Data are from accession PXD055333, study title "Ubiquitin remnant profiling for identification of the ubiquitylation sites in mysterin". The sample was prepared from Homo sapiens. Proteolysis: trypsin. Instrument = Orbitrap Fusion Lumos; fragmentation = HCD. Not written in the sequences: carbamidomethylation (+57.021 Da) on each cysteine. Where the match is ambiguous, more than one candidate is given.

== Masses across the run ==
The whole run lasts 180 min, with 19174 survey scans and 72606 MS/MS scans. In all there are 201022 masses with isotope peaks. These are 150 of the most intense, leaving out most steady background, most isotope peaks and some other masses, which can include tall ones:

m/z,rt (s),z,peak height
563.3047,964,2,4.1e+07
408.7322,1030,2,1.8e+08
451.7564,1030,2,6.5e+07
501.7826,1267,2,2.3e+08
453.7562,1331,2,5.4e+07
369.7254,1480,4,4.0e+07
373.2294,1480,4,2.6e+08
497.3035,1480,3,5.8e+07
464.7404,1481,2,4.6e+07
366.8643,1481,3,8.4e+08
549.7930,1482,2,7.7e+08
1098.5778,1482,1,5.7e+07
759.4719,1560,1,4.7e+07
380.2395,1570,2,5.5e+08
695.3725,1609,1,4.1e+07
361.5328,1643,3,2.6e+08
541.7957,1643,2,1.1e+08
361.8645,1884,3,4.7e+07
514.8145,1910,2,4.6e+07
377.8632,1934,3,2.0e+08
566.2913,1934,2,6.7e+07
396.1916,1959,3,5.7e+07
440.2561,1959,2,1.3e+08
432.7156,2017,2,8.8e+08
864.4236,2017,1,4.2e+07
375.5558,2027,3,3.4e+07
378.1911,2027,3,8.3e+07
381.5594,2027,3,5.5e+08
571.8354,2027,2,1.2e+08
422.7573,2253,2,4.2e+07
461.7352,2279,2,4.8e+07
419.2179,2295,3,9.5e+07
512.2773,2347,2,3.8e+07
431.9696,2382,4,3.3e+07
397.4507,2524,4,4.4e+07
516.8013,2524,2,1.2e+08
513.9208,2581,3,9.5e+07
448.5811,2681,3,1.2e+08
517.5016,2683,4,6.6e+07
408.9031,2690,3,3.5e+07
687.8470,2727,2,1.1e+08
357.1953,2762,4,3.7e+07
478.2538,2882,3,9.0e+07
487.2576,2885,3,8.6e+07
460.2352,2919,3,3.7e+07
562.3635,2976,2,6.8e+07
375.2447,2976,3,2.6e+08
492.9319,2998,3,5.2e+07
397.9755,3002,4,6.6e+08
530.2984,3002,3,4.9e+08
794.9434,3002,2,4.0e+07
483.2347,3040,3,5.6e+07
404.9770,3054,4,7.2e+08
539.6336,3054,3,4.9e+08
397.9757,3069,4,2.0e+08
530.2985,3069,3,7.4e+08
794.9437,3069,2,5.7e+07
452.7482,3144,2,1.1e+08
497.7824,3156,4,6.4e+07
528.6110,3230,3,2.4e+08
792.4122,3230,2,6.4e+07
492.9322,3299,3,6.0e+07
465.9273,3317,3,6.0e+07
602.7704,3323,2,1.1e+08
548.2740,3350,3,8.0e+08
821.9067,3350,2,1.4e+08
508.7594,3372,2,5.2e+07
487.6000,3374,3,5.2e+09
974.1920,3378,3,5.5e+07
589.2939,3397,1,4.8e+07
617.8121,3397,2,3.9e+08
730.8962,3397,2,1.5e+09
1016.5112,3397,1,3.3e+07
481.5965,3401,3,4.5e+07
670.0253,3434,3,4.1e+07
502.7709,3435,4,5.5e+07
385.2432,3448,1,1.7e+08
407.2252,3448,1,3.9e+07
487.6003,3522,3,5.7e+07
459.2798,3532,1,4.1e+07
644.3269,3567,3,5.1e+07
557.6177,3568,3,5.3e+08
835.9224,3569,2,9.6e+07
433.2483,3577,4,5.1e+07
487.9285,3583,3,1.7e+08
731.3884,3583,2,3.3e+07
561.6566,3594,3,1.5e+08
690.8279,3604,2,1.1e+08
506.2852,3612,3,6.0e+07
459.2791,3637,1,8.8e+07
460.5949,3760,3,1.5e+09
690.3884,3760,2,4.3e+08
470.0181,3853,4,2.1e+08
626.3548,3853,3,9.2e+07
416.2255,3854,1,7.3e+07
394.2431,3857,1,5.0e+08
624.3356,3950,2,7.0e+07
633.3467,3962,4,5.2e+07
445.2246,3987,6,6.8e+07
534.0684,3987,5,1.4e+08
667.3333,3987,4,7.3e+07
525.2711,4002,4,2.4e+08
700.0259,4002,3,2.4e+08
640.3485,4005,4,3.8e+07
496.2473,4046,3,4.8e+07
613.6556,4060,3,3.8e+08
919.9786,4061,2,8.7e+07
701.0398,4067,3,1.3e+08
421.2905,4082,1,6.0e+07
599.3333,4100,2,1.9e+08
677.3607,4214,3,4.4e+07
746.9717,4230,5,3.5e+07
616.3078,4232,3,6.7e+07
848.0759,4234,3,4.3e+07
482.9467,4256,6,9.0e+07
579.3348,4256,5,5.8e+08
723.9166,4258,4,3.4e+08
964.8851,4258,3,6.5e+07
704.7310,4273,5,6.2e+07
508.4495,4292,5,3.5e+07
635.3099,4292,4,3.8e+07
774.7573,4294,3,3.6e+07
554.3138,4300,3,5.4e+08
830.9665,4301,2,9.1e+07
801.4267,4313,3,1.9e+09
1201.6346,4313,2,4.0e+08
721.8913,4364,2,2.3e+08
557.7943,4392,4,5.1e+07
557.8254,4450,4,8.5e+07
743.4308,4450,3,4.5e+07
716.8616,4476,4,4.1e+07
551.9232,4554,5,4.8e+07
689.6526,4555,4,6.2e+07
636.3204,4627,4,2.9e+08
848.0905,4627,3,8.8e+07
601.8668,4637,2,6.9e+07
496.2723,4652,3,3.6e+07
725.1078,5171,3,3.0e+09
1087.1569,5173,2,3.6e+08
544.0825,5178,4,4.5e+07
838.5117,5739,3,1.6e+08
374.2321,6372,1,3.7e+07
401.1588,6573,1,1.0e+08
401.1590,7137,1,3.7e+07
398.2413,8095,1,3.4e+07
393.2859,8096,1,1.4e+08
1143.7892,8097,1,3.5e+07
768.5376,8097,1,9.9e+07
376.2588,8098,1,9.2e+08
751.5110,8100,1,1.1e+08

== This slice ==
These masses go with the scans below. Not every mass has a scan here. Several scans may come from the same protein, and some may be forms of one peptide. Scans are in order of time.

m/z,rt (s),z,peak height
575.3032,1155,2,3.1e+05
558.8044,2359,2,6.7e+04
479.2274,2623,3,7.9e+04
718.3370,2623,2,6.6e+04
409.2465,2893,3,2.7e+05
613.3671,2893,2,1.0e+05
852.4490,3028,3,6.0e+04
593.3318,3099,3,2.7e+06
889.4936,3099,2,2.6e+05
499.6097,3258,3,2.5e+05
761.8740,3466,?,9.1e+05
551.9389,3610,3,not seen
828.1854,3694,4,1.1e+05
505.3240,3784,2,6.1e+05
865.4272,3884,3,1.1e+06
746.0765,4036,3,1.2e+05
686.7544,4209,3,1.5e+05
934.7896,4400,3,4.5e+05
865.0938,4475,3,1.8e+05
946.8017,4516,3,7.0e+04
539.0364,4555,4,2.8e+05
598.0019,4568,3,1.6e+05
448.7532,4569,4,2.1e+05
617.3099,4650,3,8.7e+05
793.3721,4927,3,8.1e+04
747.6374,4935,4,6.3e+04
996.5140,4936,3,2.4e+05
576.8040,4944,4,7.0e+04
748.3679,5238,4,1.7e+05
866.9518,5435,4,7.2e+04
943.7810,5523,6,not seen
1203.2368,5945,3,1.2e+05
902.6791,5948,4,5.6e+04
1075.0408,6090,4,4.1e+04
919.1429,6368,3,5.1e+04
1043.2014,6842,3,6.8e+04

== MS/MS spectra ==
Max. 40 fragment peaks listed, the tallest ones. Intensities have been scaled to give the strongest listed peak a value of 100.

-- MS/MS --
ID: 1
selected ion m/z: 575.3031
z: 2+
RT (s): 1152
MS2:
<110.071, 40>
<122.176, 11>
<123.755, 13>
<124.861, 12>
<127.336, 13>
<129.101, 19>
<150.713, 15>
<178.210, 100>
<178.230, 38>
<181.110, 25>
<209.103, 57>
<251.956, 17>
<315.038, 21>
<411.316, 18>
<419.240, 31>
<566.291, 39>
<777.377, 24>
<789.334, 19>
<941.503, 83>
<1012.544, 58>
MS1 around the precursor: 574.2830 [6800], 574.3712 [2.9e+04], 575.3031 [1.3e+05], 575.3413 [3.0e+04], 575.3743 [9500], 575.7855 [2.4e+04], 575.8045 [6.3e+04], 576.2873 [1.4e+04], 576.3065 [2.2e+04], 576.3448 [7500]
Peak identities: none
Possible identities: no confident match

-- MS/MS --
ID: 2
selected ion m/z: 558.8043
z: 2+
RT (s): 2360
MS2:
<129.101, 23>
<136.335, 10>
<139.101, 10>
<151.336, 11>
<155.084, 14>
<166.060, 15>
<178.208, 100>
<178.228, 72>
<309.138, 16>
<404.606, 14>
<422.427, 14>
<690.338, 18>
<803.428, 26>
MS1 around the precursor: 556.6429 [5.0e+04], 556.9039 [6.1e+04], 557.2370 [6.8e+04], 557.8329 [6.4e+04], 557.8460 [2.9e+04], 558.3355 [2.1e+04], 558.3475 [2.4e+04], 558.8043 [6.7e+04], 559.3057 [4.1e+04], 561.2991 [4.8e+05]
Peak identities: 690.338 y5, 803.428 y6, 129.101 y1-H2O
Possible identities:
#1 KANLEREEK, probability 90%
Source protein: Spermatogenesis-associated protein 17 (SPATA17, Q96L03)

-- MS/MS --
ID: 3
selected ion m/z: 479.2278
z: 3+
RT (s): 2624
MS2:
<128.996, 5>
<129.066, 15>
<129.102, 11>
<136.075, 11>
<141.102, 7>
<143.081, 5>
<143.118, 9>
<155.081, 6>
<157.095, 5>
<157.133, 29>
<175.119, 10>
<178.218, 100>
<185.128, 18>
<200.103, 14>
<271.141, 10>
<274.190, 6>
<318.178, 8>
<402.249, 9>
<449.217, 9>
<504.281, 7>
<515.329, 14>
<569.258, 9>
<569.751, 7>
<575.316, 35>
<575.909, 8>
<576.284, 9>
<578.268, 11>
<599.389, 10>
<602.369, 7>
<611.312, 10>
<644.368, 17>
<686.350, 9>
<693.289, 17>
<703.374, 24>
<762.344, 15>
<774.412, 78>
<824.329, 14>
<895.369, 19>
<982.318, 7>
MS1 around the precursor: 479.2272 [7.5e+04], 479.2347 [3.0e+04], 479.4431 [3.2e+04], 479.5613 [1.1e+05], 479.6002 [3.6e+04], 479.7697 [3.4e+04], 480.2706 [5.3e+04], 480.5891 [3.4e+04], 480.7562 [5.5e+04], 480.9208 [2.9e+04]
Peak identities: 318.178 y3, 449.217 y4, 578.268 y5, 693.289 y6, 824.329 y7, 895.369 y8, 569.258 y9²⁺, 129.066 b2, 200.103 b3, 129.102 y1-H2O
Possible identities:
#1 GAAVK(gg)AMDEMNGK, probability 99%
Source protein: Heterogeneous nuclear ribonucleoprotein R (HNRNPR, O43390)

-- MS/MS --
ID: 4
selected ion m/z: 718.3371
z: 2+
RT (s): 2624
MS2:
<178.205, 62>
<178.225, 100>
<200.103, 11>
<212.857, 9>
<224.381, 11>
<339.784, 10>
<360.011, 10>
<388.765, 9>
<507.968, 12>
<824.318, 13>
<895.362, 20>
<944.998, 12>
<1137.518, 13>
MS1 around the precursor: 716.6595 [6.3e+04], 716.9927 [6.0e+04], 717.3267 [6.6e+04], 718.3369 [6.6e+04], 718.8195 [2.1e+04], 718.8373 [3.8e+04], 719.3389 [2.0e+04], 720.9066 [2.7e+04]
The same neutral mass as scan 3, at another charge and at about the same time. Recurring here: scan 3's b3, y7 and y8.
Peak identities: 824.318 y7, 895.362 y8, 1137.518 y9, 200.103 b3
Possible identities:
#1 GAAVK(gg)AMDEMNGK, probability 90%
Source protein: Heterogeneous nuclear ribonucleoprotein R (HNRNPR, O43390)

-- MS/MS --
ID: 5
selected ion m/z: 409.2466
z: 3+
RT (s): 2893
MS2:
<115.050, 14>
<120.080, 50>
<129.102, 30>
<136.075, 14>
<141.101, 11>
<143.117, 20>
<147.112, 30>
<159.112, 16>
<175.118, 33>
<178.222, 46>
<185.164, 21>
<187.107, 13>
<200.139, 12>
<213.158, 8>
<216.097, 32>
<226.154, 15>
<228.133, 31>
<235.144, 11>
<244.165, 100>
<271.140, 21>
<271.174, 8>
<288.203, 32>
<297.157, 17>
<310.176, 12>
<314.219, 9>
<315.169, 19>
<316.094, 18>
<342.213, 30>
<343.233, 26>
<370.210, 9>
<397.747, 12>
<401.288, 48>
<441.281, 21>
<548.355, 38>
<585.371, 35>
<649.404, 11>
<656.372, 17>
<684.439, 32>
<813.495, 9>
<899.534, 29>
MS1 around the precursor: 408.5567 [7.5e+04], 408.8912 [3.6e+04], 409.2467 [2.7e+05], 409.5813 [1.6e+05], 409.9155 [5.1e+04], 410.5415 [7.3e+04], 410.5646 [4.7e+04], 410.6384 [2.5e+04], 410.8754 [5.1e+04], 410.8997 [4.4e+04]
Peak identities: 147.112 y1, 244.165 y2, 343.233 y3, 585.371 y4, 684.439 y5, 899.534 y7, 115.050 b2, 228.133 b3, 129.102 y1-H2O, 226.154 y2-H2O, 200.139 a3, 441.281 internal VK(gg)V
Possible identities:
#1 GGIVSQVK(gg)VPK, probability 99%
Source protein: Ubiquitin-like modifier-activating enzyme 1 (UBA1, P22314)

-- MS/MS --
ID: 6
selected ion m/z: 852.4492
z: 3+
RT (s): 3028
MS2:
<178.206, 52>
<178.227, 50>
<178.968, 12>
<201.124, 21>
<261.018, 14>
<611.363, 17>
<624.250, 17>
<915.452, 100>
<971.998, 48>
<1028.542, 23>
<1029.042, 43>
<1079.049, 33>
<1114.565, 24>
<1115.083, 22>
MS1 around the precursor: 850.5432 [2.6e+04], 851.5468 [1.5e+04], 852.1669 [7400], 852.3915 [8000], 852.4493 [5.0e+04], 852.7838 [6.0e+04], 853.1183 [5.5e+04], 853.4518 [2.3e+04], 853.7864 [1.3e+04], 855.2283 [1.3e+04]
Peak identities: 915.452 y14²⁺, 971.998 y15²⁺, 1028.542 y16²⁺, 1079.049 y17²⁺, 1114.565 y18²⁺, 201.124 a2, 1029.042 y16²⁺ iso1
Possible identities:
#1 EVVATLLPSAK(gg)EQQKEEEEKR, probability 30%
#2 EVVATLLPSAKEQQKEEEEK(gg)R, probability 30%
#3 EVVATLLPSAKEQQK(gg)EEEEKR, probability 30%
The fragments leave the site open.
Source protein: Motile sperm domain-containing protein 1 (MOSPD1, Q9UJG1)

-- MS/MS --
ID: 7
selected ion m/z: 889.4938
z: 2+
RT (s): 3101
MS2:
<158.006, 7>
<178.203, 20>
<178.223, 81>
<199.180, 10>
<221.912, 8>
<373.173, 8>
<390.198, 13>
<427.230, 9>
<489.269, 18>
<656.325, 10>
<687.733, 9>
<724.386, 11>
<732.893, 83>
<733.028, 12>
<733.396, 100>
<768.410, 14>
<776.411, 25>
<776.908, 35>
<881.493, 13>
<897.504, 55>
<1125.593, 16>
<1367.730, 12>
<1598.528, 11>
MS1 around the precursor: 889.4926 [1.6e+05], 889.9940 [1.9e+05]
Peak identities: 390.198 y3, 489.269 y4, 897.504 y8, 1125.593 y10, 1367.730 y11, 732.893 y12²⁺, 776.411 y13²⁺, 881.493 b7, 373.173 y3-NH3, 724.386 y12-NH3²⁺, 199.180 a2, 427.230 internal SPK(gg), 733.396 y12²⁺ iso1, 776.908 y13²⁺ iso1
Possible identities:
#1 IISPK(gg)NNPPTIVQDK, probability 99%
Source protein: TOM1-like protein 2 (TOM1L2, Q6ZVM7)

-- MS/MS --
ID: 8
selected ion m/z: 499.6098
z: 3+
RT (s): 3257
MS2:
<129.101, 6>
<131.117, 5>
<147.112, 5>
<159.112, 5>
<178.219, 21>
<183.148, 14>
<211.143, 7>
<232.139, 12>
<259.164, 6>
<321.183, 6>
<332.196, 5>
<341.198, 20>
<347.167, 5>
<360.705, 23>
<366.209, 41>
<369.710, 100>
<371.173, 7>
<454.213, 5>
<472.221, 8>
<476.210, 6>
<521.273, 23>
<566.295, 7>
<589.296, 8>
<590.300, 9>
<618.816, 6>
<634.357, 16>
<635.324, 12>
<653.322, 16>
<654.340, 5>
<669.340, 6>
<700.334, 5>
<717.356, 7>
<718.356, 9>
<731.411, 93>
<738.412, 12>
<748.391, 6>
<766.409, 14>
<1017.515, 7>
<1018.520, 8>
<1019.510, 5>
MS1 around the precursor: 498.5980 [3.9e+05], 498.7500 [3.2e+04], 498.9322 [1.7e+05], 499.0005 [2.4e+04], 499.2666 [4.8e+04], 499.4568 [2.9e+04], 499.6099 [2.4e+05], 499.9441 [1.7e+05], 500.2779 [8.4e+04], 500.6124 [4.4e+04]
Peak identities: 147.112 y1, 521.273 y4, 634.357 y5, 731.411 y6, 366.209 y6²⁺, 566.295 b4, 653.322 b5, 766.409 b6, 129.101 y1-H2O, 748.391 b6-H2O, 738.412 a6, 183.148 internal IP-CO, 211.143 internal IP, 371.173 internal PIC, 472.221 internal PICT
Possible identities:
#1 PPEK(gg)SIPICTLK, probability 99%
Source protein: Ubiquitin-like modifier-activating enzyme 1 (UBA1, P22314)

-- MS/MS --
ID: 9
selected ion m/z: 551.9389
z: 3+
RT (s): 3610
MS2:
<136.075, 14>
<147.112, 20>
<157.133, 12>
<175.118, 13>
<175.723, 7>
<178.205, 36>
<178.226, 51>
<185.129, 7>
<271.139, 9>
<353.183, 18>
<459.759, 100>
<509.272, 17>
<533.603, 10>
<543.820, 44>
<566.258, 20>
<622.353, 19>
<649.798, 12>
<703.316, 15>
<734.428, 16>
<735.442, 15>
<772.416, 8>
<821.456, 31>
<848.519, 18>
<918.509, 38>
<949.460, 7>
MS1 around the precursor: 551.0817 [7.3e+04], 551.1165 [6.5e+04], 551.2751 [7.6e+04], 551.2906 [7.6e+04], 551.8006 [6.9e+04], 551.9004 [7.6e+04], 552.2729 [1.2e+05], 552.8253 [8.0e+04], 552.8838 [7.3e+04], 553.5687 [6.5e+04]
Peak identities: 175.118 y1, 566.258 y4, 703.316 y5, 949.460 y7, 649.798 y10²⁺, 353.183 b5²⁺, 136.075 immonium Y
Possible identities:
#1 LK(gg)DYAFVHFEDR, probability 90%
Source protein: Heterogeneous nuclear ribonucleoprotein R (HNRNPR, O43390)

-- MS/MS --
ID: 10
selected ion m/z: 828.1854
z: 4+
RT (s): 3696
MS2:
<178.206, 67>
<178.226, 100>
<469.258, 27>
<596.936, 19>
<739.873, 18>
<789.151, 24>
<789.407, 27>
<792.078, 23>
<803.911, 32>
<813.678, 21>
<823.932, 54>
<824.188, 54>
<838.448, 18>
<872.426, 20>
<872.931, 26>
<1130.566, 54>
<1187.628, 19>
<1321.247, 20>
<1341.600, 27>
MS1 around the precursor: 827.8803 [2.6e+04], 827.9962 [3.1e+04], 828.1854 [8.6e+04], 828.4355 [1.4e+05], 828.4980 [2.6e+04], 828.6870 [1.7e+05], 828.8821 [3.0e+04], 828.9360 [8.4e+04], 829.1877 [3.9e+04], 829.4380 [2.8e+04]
Peak identities: 739.873 y12²⁺, 803.911 y13²⁺, 872.426 y14²⁺, 1130.566 y19²⁺, 469.258 b8²⁺, 823.932 precursor-NH3⁴⁺, 824.188 precursor-NH3⁴⁺ iso1, 872.931 y14²⁺ iso1
Possible identities:
#1 FSRPAQLHIGFQALHQFCAQHGRPPRPR, probability 60%
Source protein: Ubiquitin-like modifier-activating enzyme 1 (UBA1, P22314), if the peptide is right

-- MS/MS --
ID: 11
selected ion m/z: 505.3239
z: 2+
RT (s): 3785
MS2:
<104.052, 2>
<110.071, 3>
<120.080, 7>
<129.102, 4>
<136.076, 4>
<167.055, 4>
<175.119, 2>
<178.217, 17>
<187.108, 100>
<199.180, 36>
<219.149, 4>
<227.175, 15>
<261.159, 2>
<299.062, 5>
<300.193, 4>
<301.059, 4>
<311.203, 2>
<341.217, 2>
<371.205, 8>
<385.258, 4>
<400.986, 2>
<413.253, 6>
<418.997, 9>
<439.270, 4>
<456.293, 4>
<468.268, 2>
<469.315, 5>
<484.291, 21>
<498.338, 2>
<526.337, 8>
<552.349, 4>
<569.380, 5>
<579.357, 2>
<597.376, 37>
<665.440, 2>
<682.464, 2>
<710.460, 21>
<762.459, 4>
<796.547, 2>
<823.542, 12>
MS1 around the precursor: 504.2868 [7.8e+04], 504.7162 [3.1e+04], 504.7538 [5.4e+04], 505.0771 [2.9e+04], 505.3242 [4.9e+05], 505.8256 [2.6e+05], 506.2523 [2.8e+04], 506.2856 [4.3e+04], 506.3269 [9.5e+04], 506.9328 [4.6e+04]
Peak identities: 187.108 y2, 300.193 y3, 227.175 b2, 597.376 b5, 710.460 b6, 823.542 b7, 579.357 b5-H2O, 199.180 a2, 569.380 a5, 682.464 a6, 371.205 internal AGK(gg), 413.253 internal GK(gg)I, 469.315 internal K(gg)II, 484.291 internal IAGK(gg), 526.337 internal GK(gg)II
Possible identities:
#1 LIAGK(gg)IIPA, probability 95%
Source protein: Ubiquitin-like modifier-activating enzyme 1 (UBA1, P22314)

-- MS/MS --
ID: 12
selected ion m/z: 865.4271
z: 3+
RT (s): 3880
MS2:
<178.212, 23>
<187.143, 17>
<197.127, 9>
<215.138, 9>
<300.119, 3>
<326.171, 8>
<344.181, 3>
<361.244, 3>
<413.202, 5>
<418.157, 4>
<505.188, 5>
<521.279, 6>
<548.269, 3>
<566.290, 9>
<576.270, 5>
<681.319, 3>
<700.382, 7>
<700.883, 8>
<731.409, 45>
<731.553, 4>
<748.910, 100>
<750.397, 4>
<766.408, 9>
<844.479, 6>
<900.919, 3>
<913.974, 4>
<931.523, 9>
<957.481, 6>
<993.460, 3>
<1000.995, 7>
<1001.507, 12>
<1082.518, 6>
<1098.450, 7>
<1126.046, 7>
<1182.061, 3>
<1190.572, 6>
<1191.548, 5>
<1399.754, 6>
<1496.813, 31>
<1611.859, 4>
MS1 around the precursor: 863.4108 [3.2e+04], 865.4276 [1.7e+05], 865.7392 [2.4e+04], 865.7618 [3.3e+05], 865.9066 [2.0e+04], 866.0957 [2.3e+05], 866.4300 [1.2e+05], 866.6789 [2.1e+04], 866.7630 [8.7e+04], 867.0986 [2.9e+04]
Peak identities: 361.244 y3, 521.279 y4, 731.409 y6, 931.523 y8, 1399.754 y11, 700.382 y11²⁺, 1496.813 y12, 748.910 y12²⁺, 1611.859 y13, 913.974 y15²⁺, 957.481 y16²⁺, 1000.995 y17²⁺, 1082.518 y18²⁺, 1126.046 y19²⁺, 1190.572 y20²⁺, 215.138 b2, 344.181 b3, 681.319 b6, 1098.450 b10, 1182.061 y20-NH3²⁺, 197.127 b2-H2O, 326.171 b3-H2O, 413.202 b4-H2O, 576.270 b5-H2O, 187.143 a2, 418.157 internal SSQD, 566.290 internal PPEK(gg), 766.408 internal PPEK(gg)SI, 700.883 y11²⁺ iso1
Possible identities:
#1 LTESYSSSQDPPEK(gg)SIPICTLK, probability 99%
Source protein: Ubiquitin-like modifier-activating enzyme 1 (UBA1, P22314)

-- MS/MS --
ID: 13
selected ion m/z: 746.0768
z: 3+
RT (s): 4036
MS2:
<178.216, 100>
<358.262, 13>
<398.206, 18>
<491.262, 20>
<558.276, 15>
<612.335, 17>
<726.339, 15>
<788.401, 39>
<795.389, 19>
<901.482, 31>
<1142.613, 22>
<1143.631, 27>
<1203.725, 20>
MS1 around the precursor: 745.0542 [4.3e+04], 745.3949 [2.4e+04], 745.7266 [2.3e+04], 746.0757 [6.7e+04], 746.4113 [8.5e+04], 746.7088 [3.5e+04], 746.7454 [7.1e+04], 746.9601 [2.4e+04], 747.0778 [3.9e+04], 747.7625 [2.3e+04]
Peak identities: 788.401 y6, 901.482 y7, 1142.613 y10, 491.262 b9²⁺
Possible identities:
#1 SQEGRPVQVIGALIGK(gg)QEGR, probability 60%
Source protein: COP9 signalosome complex subunit 6 (COPS6, Q7L5N1), if the peptide is right

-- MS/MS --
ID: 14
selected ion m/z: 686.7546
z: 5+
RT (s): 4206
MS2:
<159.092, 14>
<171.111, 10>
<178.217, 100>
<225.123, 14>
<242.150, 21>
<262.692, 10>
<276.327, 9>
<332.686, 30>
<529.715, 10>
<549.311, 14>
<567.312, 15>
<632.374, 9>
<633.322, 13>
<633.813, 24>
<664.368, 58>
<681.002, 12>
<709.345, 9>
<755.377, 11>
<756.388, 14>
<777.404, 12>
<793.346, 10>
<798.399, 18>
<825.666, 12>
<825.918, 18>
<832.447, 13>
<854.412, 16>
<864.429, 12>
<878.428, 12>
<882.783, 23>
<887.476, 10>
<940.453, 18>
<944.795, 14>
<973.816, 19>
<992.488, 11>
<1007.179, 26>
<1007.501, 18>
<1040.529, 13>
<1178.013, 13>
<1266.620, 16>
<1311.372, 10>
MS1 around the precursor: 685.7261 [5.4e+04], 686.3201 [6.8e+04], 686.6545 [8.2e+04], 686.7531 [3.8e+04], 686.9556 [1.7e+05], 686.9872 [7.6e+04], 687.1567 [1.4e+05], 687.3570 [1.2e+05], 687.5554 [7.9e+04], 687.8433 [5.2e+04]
Peak identities: none
Possible identities: unassigned

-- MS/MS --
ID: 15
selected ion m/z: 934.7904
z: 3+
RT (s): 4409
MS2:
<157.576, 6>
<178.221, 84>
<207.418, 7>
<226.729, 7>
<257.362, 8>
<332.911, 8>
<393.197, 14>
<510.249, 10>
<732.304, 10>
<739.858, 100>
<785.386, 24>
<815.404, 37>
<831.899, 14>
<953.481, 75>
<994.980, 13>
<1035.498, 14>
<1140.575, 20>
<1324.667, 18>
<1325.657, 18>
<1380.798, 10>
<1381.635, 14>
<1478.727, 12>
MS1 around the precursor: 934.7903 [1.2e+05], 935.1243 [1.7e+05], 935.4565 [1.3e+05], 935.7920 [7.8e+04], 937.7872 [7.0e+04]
Peak identities: 785.386 y8, 393.197 y8²⁺, 953.481 y10, 1381.635 y14, 1478.727 y15, 739.858 y15²⁺, 831.899 y17²⁺, 815.404 b7, 1140.575 b10, 1324.667 b12, 1035.498 y21-NH3²⁺
Possible identities:
#1 AK(gg)AAEMVPDLPSPPMEAPAPASNPSGR, probability 60%
Source protein: TOM1-like protein 2 (TOM1L2, Q6ZVM7), if the peptide is right

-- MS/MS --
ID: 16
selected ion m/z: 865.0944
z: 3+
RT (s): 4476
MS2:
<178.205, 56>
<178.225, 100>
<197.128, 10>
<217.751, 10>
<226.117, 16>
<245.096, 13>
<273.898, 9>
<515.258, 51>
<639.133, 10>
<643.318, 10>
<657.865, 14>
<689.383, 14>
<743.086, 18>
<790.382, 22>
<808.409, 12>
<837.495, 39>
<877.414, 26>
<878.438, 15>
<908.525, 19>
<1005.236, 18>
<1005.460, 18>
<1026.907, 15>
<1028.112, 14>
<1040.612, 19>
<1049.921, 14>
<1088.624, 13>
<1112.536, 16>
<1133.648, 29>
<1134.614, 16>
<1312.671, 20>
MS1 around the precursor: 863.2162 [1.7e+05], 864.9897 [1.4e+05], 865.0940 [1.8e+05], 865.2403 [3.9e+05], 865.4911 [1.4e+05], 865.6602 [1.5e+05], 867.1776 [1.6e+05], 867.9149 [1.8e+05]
Peak identities: 515.258 y4, 643.318 y5, 790.382 y6, 877.414 y7, 1005.460 y8, 1312.671 b10
Possible identities:
#1 LK(gg)EHLTESLFFEQSFQPENR, probability 90%
Source protein: Motile sperm domain-containing protein 1 (MOSPD1, Q9UJG1)

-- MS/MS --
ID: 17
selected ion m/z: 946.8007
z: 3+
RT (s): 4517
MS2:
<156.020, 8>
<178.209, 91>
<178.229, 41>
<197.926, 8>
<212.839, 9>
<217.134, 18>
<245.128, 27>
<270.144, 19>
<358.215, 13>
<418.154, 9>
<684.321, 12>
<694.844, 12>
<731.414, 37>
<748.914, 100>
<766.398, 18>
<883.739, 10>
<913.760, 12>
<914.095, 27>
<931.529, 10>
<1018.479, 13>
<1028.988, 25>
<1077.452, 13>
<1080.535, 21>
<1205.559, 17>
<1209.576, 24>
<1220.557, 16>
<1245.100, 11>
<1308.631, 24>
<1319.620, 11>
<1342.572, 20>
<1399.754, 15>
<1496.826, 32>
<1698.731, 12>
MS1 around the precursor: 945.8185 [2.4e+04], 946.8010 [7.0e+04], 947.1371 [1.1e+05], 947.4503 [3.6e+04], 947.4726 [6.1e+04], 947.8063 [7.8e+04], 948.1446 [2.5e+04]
Against scan 12, the neutral mass is about 244.12 Da heavier. Recurring here: that scan's y6, y8, y11, y12 and y12²⁺. Moved by the same mass: that scan's b10 to 1342.572 (b12 here).
Peak identities: 731.414 y6, 931.529 y8, 1399.754 y11, 1496.826 y12, 748.914 y12²⁺, 245.128 b2, 358.215 b3, 1342.572 b12, 217.134 a2
Possible identities:
#1 PFLTESYSSSQDPPEK(gg)SIPICTLK, probability 90%
Source protein: Ubiquitin-like modifier-activating enzyme 1 (UBA1, P22314)

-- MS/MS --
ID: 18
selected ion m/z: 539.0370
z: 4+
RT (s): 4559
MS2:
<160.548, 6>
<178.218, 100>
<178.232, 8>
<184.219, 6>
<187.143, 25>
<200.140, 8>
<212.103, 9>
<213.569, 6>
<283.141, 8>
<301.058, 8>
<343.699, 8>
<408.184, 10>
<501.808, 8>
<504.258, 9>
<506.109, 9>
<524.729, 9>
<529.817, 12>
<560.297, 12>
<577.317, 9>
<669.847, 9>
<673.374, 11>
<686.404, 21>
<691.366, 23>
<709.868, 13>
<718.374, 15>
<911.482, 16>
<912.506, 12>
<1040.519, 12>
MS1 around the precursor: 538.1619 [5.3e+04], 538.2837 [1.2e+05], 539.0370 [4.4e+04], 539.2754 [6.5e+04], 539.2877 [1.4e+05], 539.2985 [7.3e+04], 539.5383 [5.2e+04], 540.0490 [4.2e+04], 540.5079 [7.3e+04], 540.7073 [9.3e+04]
Peak identities: 560.297 y4, 673.374 y5, 911.482 y7, 1040.519 y8, 577.317 y9²⁺, 669.847 y11²⁺, 718.374 b5, 709.868 y12-NH3²⁺, 187.143 a2, 283.141 internal PNA, 504.258 internal K(gg)NF
Possible identities:
#1 TLK(gg)NFPNAIEHTLQWAR, probability 90%
Source protein: Ubiquitin-like modifier-activating enzyme 1 (UBA1, P22314)

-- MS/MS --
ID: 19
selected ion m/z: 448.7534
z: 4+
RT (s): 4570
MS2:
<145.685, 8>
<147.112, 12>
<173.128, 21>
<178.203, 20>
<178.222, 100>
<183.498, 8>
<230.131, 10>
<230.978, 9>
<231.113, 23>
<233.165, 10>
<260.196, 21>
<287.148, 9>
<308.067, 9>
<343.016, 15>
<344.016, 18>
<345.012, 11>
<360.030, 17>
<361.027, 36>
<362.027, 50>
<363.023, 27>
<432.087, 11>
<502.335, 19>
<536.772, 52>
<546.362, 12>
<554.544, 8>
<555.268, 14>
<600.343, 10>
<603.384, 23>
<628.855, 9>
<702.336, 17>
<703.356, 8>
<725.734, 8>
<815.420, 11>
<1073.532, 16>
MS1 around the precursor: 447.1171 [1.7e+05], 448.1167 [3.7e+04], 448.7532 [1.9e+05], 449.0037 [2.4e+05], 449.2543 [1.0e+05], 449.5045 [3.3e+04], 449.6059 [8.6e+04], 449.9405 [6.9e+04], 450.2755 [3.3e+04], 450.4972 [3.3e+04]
Peak identities: 147.112 y1, 260.196 y2, 502.335 y3, 603.384 y4, 628.855 y9²⁺, 1073.532 b8-NH3, 536.772 b8-H2O²⁺, 555.268 internal RPWD
Possible identities:
#1 QFLFRPWDVTK(gg)LK, probability 90%
Source protein: Ubiquitin-like modifier-activating enzyme 1 (UBA1, P22314)

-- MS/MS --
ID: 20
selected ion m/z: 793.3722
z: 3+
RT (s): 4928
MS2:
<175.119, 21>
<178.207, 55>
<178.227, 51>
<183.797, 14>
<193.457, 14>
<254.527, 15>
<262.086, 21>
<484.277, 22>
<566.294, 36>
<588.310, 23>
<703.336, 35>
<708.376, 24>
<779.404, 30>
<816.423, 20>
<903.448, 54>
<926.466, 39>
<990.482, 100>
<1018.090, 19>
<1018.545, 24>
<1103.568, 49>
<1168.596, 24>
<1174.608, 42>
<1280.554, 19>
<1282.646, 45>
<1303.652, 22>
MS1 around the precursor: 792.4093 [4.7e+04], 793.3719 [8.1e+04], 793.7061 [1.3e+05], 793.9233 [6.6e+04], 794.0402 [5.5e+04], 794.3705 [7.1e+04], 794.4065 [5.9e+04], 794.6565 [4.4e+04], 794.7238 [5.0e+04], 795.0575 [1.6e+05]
Peak identities: 175.119 y1, 566.294 y4, 779.404 y6, 926.466 y7, 1168.596 y8, 1282.646 y9, 262.086 b2
Possible identities:
#1 TCNTMNQFVNK(gg)FNVLYDR, probability 90%
Source protein: COP9 signalosome complex subunit 6 (COPS6, Q7L5N1)

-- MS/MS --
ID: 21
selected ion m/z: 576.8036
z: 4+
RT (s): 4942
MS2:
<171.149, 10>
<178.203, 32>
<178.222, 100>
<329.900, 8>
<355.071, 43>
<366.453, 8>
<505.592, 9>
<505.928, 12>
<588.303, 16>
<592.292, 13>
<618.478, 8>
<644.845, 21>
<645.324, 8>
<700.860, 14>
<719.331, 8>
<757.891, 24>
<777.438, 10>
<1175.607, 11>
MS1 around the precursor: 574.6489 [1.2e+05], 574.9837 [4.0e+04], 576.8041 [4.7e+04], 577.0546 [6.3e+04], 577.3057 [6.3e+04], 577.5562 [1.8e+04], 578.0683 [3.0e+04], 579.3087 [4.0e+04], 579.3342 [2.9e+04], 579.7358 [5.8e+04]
Peak identities: 777.438 y6, 1175.607 y10, 588.303 y10²⁺, 644.845 y11²⁺, 757.891 y13²⁺, 505.592 y13³⁺, 700.860 y12-NH3²⁺, 171.149 a2, 592.292 internal K(gg)YW, 505.928 y13³⁺ iso1
Possible identities:
#1 VVK(gg)YWPEISSSHGFLVWR, probability 60%
Source protein: E3 ubiquitin-protein ligase UHRF2 (UHRF2, Q96PU4), if the peptide is right

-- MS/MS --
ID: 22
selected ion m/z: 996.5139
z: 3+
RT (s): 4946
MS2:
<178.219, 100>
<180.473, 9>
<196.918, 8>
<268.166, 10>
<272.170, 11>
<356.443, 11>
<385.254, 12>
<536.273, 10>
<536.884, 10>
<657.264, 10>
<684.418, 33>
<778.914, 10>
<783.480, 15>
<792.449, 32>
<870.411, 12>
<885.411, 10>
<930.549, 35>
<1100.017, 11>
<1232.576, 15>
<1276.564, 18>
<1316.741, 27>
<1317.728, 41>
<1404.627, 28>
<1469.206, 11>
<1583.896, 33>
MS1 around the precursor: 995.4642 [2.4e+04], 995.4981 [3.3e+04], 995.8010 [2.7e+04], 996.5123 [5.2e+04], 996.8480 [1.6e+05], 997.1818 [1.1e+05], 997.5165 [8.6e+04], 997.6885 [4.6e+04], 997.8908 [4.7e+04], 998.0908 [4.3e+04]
Peak identities: 272.170 y2, 385.254 y3, 684.418 y5, 783.480 y6, 930.549 y7, 1316.741 y11, 1583.896 y14, 792.449 y14²⁺, 870.411 b9, 1276.564 b13, 1404.627 b14, 268.166 internal PGI
Possible identities:
#1 YGGPPPDSVYSGVQPGIGTEVFVGK(gg)IPR, probability 90%
Source protein: Heterogeneous nuclear ribonucleoprotein R (HNRNPR, O43390)

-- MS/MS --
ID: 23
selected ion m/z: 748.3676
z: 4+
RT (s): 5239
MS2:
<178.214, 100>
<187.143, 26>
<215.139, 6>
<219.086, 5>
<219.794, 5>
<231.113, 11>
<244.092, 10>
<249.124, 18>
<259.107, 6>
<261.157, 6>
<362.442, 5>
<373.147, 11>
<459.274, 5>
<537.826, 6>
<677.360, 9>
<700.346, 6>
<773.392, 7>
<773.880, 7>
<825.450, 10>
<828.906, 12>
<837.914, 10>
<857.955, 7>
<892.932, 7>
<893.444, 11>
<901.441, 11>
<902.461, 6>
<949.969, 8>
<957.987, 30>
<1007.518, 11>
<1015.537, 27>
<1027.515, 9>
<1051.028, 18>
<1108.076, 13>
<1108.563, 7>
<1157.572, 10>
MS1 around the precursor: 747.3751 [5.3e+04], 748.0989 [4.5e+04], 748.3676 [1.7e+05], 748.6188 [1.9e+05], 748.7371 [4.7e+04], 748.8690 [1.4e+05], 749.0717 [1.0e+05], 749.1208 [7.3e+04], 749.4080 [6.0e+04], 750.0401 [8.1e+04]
Peak identities: 261.157 y2, 825.450 y7, 1027.515 y9, 773.392 y12²⁺, 901.441 y14²⁺, 957.987 y15²⁺, 1007.518 y16²⁺, 1051.028 y17²⁺, 828.906 y13-NH3²⁺, 892.932 y14-NH3²⁺, 259.107 b2-H2O, 373.147 b3-H2O, 249.124 a2
Possible identities:
#1 EFNEEGALSVLQQFK(gg)ESDLSHVQNK, probability 90%
Source protein: Heterogeneous nuclear ribonucleoprotein R (HNRNPR, O43390)

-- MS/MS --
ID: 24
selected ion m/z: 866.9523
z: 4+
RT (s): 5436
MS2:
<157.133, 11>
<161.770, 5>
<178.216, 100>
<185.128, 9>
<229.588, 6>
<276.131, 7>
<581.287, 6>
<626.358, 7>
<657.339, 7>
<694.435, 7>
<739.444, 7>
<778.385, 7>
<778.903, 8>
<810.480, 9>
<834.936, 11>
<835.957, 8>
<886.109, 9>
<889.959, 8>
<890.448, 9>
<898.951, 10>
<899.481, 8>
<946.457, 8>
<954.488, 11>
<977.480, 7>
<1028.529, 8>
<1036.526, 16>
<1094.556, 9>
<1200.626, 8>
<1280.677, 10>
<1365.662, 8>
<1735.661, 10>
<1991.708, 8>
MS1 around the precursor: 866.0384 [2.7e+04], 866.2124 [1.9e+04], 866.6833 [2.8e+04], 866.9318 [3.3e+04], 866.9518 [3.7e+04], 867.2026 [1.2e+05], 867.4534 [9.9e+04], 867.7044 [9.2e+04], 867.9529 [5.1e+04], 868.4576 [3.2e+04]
Peak identities: 1200.626 y10, 657.339 y11²⁺, 778.385 y13²⁺, 1036.526 y17²⁺, 185.128 b2, 810.480 b7, 834.936 b14²⁺, 898.951 b15²⁺, 954.488 y16-NH3²⁺, 889.959 b15-H2O²⁺, 890.448 b15-NH3²⁺, 157.133 a2
Possible identities:
#1 AIVGK(gg)NLPDEEIFQQLNQLNSLHQETIMK, probability 90%
Source protein: COMM domain-containing protein 8 (COMMD8, Q9NX08)

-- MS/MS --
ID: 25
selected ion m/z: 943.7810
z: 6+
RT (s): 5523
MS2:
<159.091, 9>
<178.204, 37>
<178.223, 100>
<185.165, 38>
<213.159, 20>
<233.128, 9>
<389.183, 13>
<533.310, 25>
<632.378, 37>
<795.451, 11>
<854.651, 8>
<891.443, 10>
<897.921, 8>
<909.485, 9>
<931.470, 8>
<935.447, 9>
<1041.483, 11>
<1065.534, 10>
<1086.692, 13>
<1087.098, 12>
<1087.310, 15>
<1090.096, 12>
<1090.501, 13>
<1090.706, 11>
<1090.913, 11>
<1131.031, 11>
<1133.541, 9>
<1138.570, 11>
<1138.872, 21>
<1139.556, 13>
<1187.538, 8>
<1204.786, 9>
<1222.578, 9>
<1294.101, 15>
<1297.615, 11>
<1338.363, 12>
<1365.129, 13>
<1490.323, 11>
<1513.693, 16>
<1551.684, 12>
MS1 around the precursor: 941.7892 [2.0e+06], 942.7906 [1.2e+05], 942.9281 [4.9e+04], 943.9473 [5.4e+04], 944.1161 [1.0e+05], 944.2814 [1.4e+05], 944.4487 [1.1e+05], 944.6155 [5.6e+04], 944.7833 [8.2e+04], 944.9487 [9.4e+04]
Peak identities: none
Possible identities: unassigned

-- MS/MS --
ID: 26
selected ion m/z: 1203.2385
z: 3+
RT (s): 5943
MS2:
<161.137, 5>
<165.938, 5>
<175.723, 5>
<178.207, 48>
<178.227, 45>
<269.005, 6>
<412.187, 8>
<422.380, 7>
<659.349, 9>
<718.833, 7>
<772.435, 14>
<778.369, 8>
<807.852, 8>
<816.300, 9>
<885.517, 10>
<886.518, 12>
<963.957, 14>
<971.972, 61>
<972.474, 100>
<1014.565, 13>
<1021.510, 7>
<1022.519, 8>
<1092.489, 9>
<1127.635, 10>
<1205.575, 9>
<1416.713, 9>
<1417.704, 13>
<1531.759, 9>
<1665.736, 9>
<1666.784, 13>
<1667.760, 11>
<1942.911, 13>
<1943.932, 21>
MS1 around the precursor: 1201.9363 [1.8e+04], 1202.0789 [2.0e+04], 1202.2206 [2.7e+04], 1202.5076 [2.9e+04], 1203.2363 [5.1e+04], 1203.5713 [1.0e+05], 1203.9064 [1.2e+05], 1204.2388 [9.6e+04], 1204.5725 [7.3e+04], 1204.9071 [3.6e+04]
Peak identities: 659.349 y5, 772.435 y6, 885.517 y7, 1014.565 y8, 1127.635 y9, 1416.713 y12, 1531.759 y13, 1942.911 y17, 971.972 y17²⁺, 1021.510 y18²⁺, 1092.489 b9, 1205.575 b10, 1665.736 b14, 972.474 y17²⁺ iso1, 1417.704 y12 iso1
Possible identities:
#1 GNTK(gg)VMSEMLTEMVPGQEDSSDLELLQELNR, probability 90%
Source protein: TOM1-like protein 2 (TOM1L2, Q6ZVM7)

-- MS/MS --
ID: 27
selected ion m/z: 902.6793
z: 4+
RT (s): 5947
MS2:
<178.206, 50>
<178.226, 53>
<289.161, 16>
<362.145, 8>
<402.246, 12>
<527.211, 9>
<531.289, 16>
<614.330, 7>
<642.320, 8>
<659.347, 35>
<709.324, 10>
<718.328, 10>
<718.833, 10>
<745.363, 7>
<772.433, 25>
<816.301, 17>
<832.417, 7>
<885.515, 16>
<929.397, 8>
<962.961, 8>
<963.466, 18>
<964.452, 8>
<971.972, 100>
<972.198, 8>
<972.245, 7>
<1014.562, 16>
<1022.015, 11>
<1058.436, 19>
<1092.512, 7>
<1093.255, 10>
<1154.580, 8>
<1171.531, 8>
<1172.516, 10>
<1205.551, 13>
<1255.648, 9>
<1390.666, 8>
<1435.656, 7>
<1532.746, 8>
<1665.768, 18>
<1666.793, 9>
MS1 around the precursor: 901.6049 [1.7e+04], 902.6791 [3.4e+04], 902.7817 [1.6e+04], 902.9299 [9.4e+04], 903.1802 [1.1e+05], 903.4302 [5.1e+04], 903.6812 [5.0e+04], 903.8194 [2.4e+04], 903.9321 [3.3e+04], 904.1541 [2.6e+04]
The same neutral mass as scan 26, in a different charge state and at about the same time. The peaks in common include that scan's b10, b14, y5, y6, y7, y8 and y17²⁺.
Peak identities: 289.161 y2, 402.246 y3, 531.289 y4, 659.347 y5, 772.433 y6, 885.515 y7, 1014.562 y8, 971.972 y17²⁺, 614.330 b5, 745.363 b6, 1205.551 b10, 1435.656 b12, 718.328 b12²⁺, 1665.768 b14, 642.320 y5-NH3, 962.961 y17-H2O²⁺, 963.466 y17-NH3²⁺, 709.324 b12-H2O²⁺, 527.211 internal PGQED, 718.833 b12²⁺ iso1
Possible identities:
#1 GNTK(gg)VMSEMLTEMVPGQEDSSDLELLQELNR, probability 90%
Source protein: TOM1-like protein 2 (TOM1L2, Q6ZVM7)

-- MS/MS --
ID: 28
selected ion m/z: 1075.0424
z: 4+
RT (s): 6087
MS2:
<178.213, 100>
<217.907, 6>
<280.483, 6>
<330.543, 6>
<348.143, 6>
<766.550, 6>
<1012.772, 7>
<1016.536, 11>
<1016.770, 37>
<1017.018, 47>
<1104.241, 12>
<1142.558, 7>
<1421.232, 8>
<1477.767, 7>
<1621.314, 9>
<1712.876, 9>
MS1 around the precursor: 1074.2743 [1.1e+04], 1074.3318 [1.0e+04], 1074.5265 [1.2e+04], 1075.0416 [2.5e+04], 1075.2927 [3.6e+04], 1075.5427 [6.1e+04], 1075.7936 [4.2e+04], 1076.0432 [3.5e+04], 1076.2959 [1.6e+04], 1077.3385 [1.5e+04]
Peak identities: none
Possible identities: no confident match

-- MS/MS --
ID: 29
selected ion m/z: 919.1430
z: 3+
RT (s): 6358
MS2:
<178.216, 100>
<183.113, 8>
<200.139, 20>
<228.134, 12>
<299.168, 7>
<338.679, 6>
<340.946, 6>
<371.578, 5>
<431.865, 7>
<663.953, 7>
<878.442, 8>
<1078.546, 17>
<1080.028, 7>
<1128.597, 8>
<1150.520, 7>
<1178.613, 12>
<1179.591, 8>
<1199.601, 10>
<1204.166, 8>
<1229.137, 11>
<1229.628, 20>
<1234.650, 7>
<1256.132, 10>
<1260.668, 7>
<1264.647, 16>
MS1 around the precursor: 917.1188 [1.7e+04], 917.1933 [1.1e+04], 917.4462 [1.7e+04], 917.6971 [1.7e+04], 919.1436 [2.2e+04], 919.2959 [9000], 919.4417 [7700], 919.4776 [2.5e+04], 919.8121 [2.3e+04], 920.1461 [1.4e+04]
Peak identities: 1199.601 y10, 1078.546 y17²⁺, 1178.613 y19²⁺, 1229.137 y20²⁺, 1264.647 y21²⁺, 228.134 b2, 299.168 b3, 1256.132 y21-NH3²⁺, 200.139 a2
Possible identities:
#1 NLATTVTEEILEK(gg)SFSEFGKLER, probability 55%
Source protein: Heterogeneous nuclear ribonucleoprotein R (HNRNPR, O43390), if the peptide is right

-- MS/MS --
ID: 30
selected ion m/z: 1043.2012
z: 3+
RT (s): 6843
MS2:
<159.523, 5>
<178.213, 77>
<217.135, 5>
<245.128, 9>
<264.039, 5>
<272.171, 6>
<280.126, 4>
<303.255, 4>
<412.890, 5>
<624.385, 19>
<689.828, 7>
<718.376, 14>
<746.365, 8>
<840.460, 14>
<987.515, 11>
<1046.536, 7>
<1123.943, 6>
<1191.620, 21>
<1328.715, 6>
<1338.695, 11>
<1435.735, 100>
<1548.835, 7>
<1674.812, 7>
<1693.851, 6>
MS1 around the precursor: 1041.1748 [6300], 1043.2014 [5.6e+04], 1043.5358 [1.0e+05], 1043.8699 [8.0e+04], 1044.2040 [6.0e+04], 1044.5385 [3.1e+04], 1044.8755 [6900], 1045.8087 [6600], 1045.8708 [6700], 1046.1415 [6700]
Peak identities: 272.171 y2, 624.385 y6, 840.460 y8, 987.515 y9, 1191.620 y11, 1338.695 y12, 1435.735 y13, 718.376 y13²⁺, 1548.835 y14, 689.828 b11-NH3²⁺, 746.365 b12-NH3²⁺, 217.135 internal PF-CO, 245.128 internal PF
Possible identities:
#1 QLDSYK(gg)N(deam)GFLNLALPFFGFSEPLAAPR, probability 70%
#2 QLDSYK(gg)NGFLN(deam)LALPFFGFSEPLAAPR, probability 15%
Source protein: Ubiquitin-like modifier-activating enzyme 1 (UBA1, P22314)

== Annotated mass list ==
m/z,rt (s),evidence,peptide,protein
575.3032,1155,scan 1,unlabelled,-
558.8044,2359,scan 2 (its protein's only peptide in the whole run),KANLEREEK,SPATA17 (rests on one peptide)
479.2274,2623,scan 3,GAAVK(gg)AMDEMNGK,HNRNPR
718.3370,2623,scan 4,GAAVK(gg)AMDEMNGK,HNRNPR
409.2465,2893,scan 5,GGIVSQVK(gg)VPK,UBA1
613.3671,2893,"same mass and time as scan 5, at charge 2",GGIVSQVK(gg)VPK,UBA1
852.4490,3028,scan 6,EVVATLLPSAK(gg)EQQKEEEEKR (site uncertain),MOSPD1
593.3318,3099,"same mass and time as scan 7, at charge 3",IISPK(gg)NNPPTIVQDK,TOM1L2
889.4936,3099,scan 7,IISPK(gg)NNPPTIVQDK,TOM1L2
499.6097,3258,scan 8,PPEK(gg)SIPICTLK,UBA1
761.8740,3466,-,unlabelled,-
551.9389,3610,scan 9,LK(gg)DYAFVHFEDR,HNRNPR
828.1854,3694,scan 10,FSRPAQLHIGFQALHQFCAQHGRPPRPR (uncertain),"UBA1, if the peptide is right"
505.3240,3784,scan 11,LIAGK(gg)IIPA,UBA1
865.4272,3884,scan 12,LTESYSSSQDPPEK(gg)SIPICTLK,UBA1
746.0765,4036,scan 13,SQEGRPVQVIGALIGK(gg)QEGR (uncertain),"COPS6, if the peptide is right"
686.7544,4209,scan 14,unlabelled,-
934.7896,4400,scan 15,AK(gg)AAEMVPDLPSPPMEAPAPASNPSGR (uncertain),"TOM1L2, if the peptide is right"
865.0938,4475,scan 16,LK(gg)EHLTESLFFEQSFQPENR,MOSPD1
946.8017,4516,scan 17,PFLTESYSSSQDPPEK(gg)SIPICTLK,UBA1
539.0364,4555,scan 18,TLK(gg)NFPNAIEHTLQWAR,UBA1
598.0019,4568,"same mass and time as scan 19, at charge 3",QFLFRPWDVTK(gg)LK,UBA1
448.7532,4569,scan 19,QFLFRPWDVTK(gg)LK,UBA1
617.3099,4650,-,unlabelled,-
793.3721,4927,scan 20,TCNTMNQFVNK(gg)FNVLYDR,COPS6
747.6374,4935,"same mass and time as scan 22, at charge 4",YGGPPPDSVYSGVQPGIGTEVFVGK(gg)IPR,HNRNPR
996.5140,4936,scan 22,YGGPPPDSVYSGVQPGIGTEVFVGK(gg)IPR,HNRNPR
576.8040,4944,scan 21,VVK(gg)YWPEISSSHGFLVWR (uncertain),"UHRF2, if the peptide is right"
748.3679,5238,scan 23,EFNEEGALSVLQQFK(gg)ESDLSHVQNK,HNRNPR
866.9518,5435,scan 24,AIVGK(gg)NLPDEEIFQQLNQLNSLHQETIMK,COMMD8
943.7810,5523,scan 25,unlabelled,-
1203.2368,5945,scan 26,GNTK(gg)VMSEMLTEMVPGQEDSSDLELLQELNR,TOM1L2
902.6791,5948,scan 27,GNTK(gg)VMSEMLTEMVPGQEDSSDLELLQELNR,TOM1L2
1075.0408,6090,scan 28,unlabelled,-
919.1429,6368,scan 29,NLATTVTEEILEK(gg)SFSEFGKLER (uncertain),"HNRNPR, if the peptide is right"
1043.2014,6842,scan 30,QLDSYK(gg)N(deam)GFLNLALPFFGFSEPLAAPR (uncertain),UBA1

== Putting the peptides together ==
- Scans 3, 4, 9, 22 and 23: 4 peptides of Heterogeneous nuclear ribonucleoprotein R (HNRNPR, O43390). These scans cover residues 70-94, 147-174 and 373-397 of its 633 residues. Scan 29 may belong here too.
- Scans 5, 8, 11, 12, 17, 18, 19 and 30: 8 peptides of Ubiquitin-like modifier-activating enzyme 1 (UBA1, P22314). These scans cover residues 289-299, 516-528, 612-649, 885-893 and 918-944 of its 1058 residues. Scan 10 may belong here too.
- Scans 6 and 16: 2 peptides of Motile sperm domain-containing protein 1 (MOSPD1, Q9UJG1). These scans cover residues 112-152 of its 213 residues.
- Scans 7, 26 and 27: 2 peptides of TOM1-like protein 2 (TOM1L2, Q6ZVM7). These scans cover residues 102-116 and 233-263 of its 507 residues. Scan 15 may belong here too.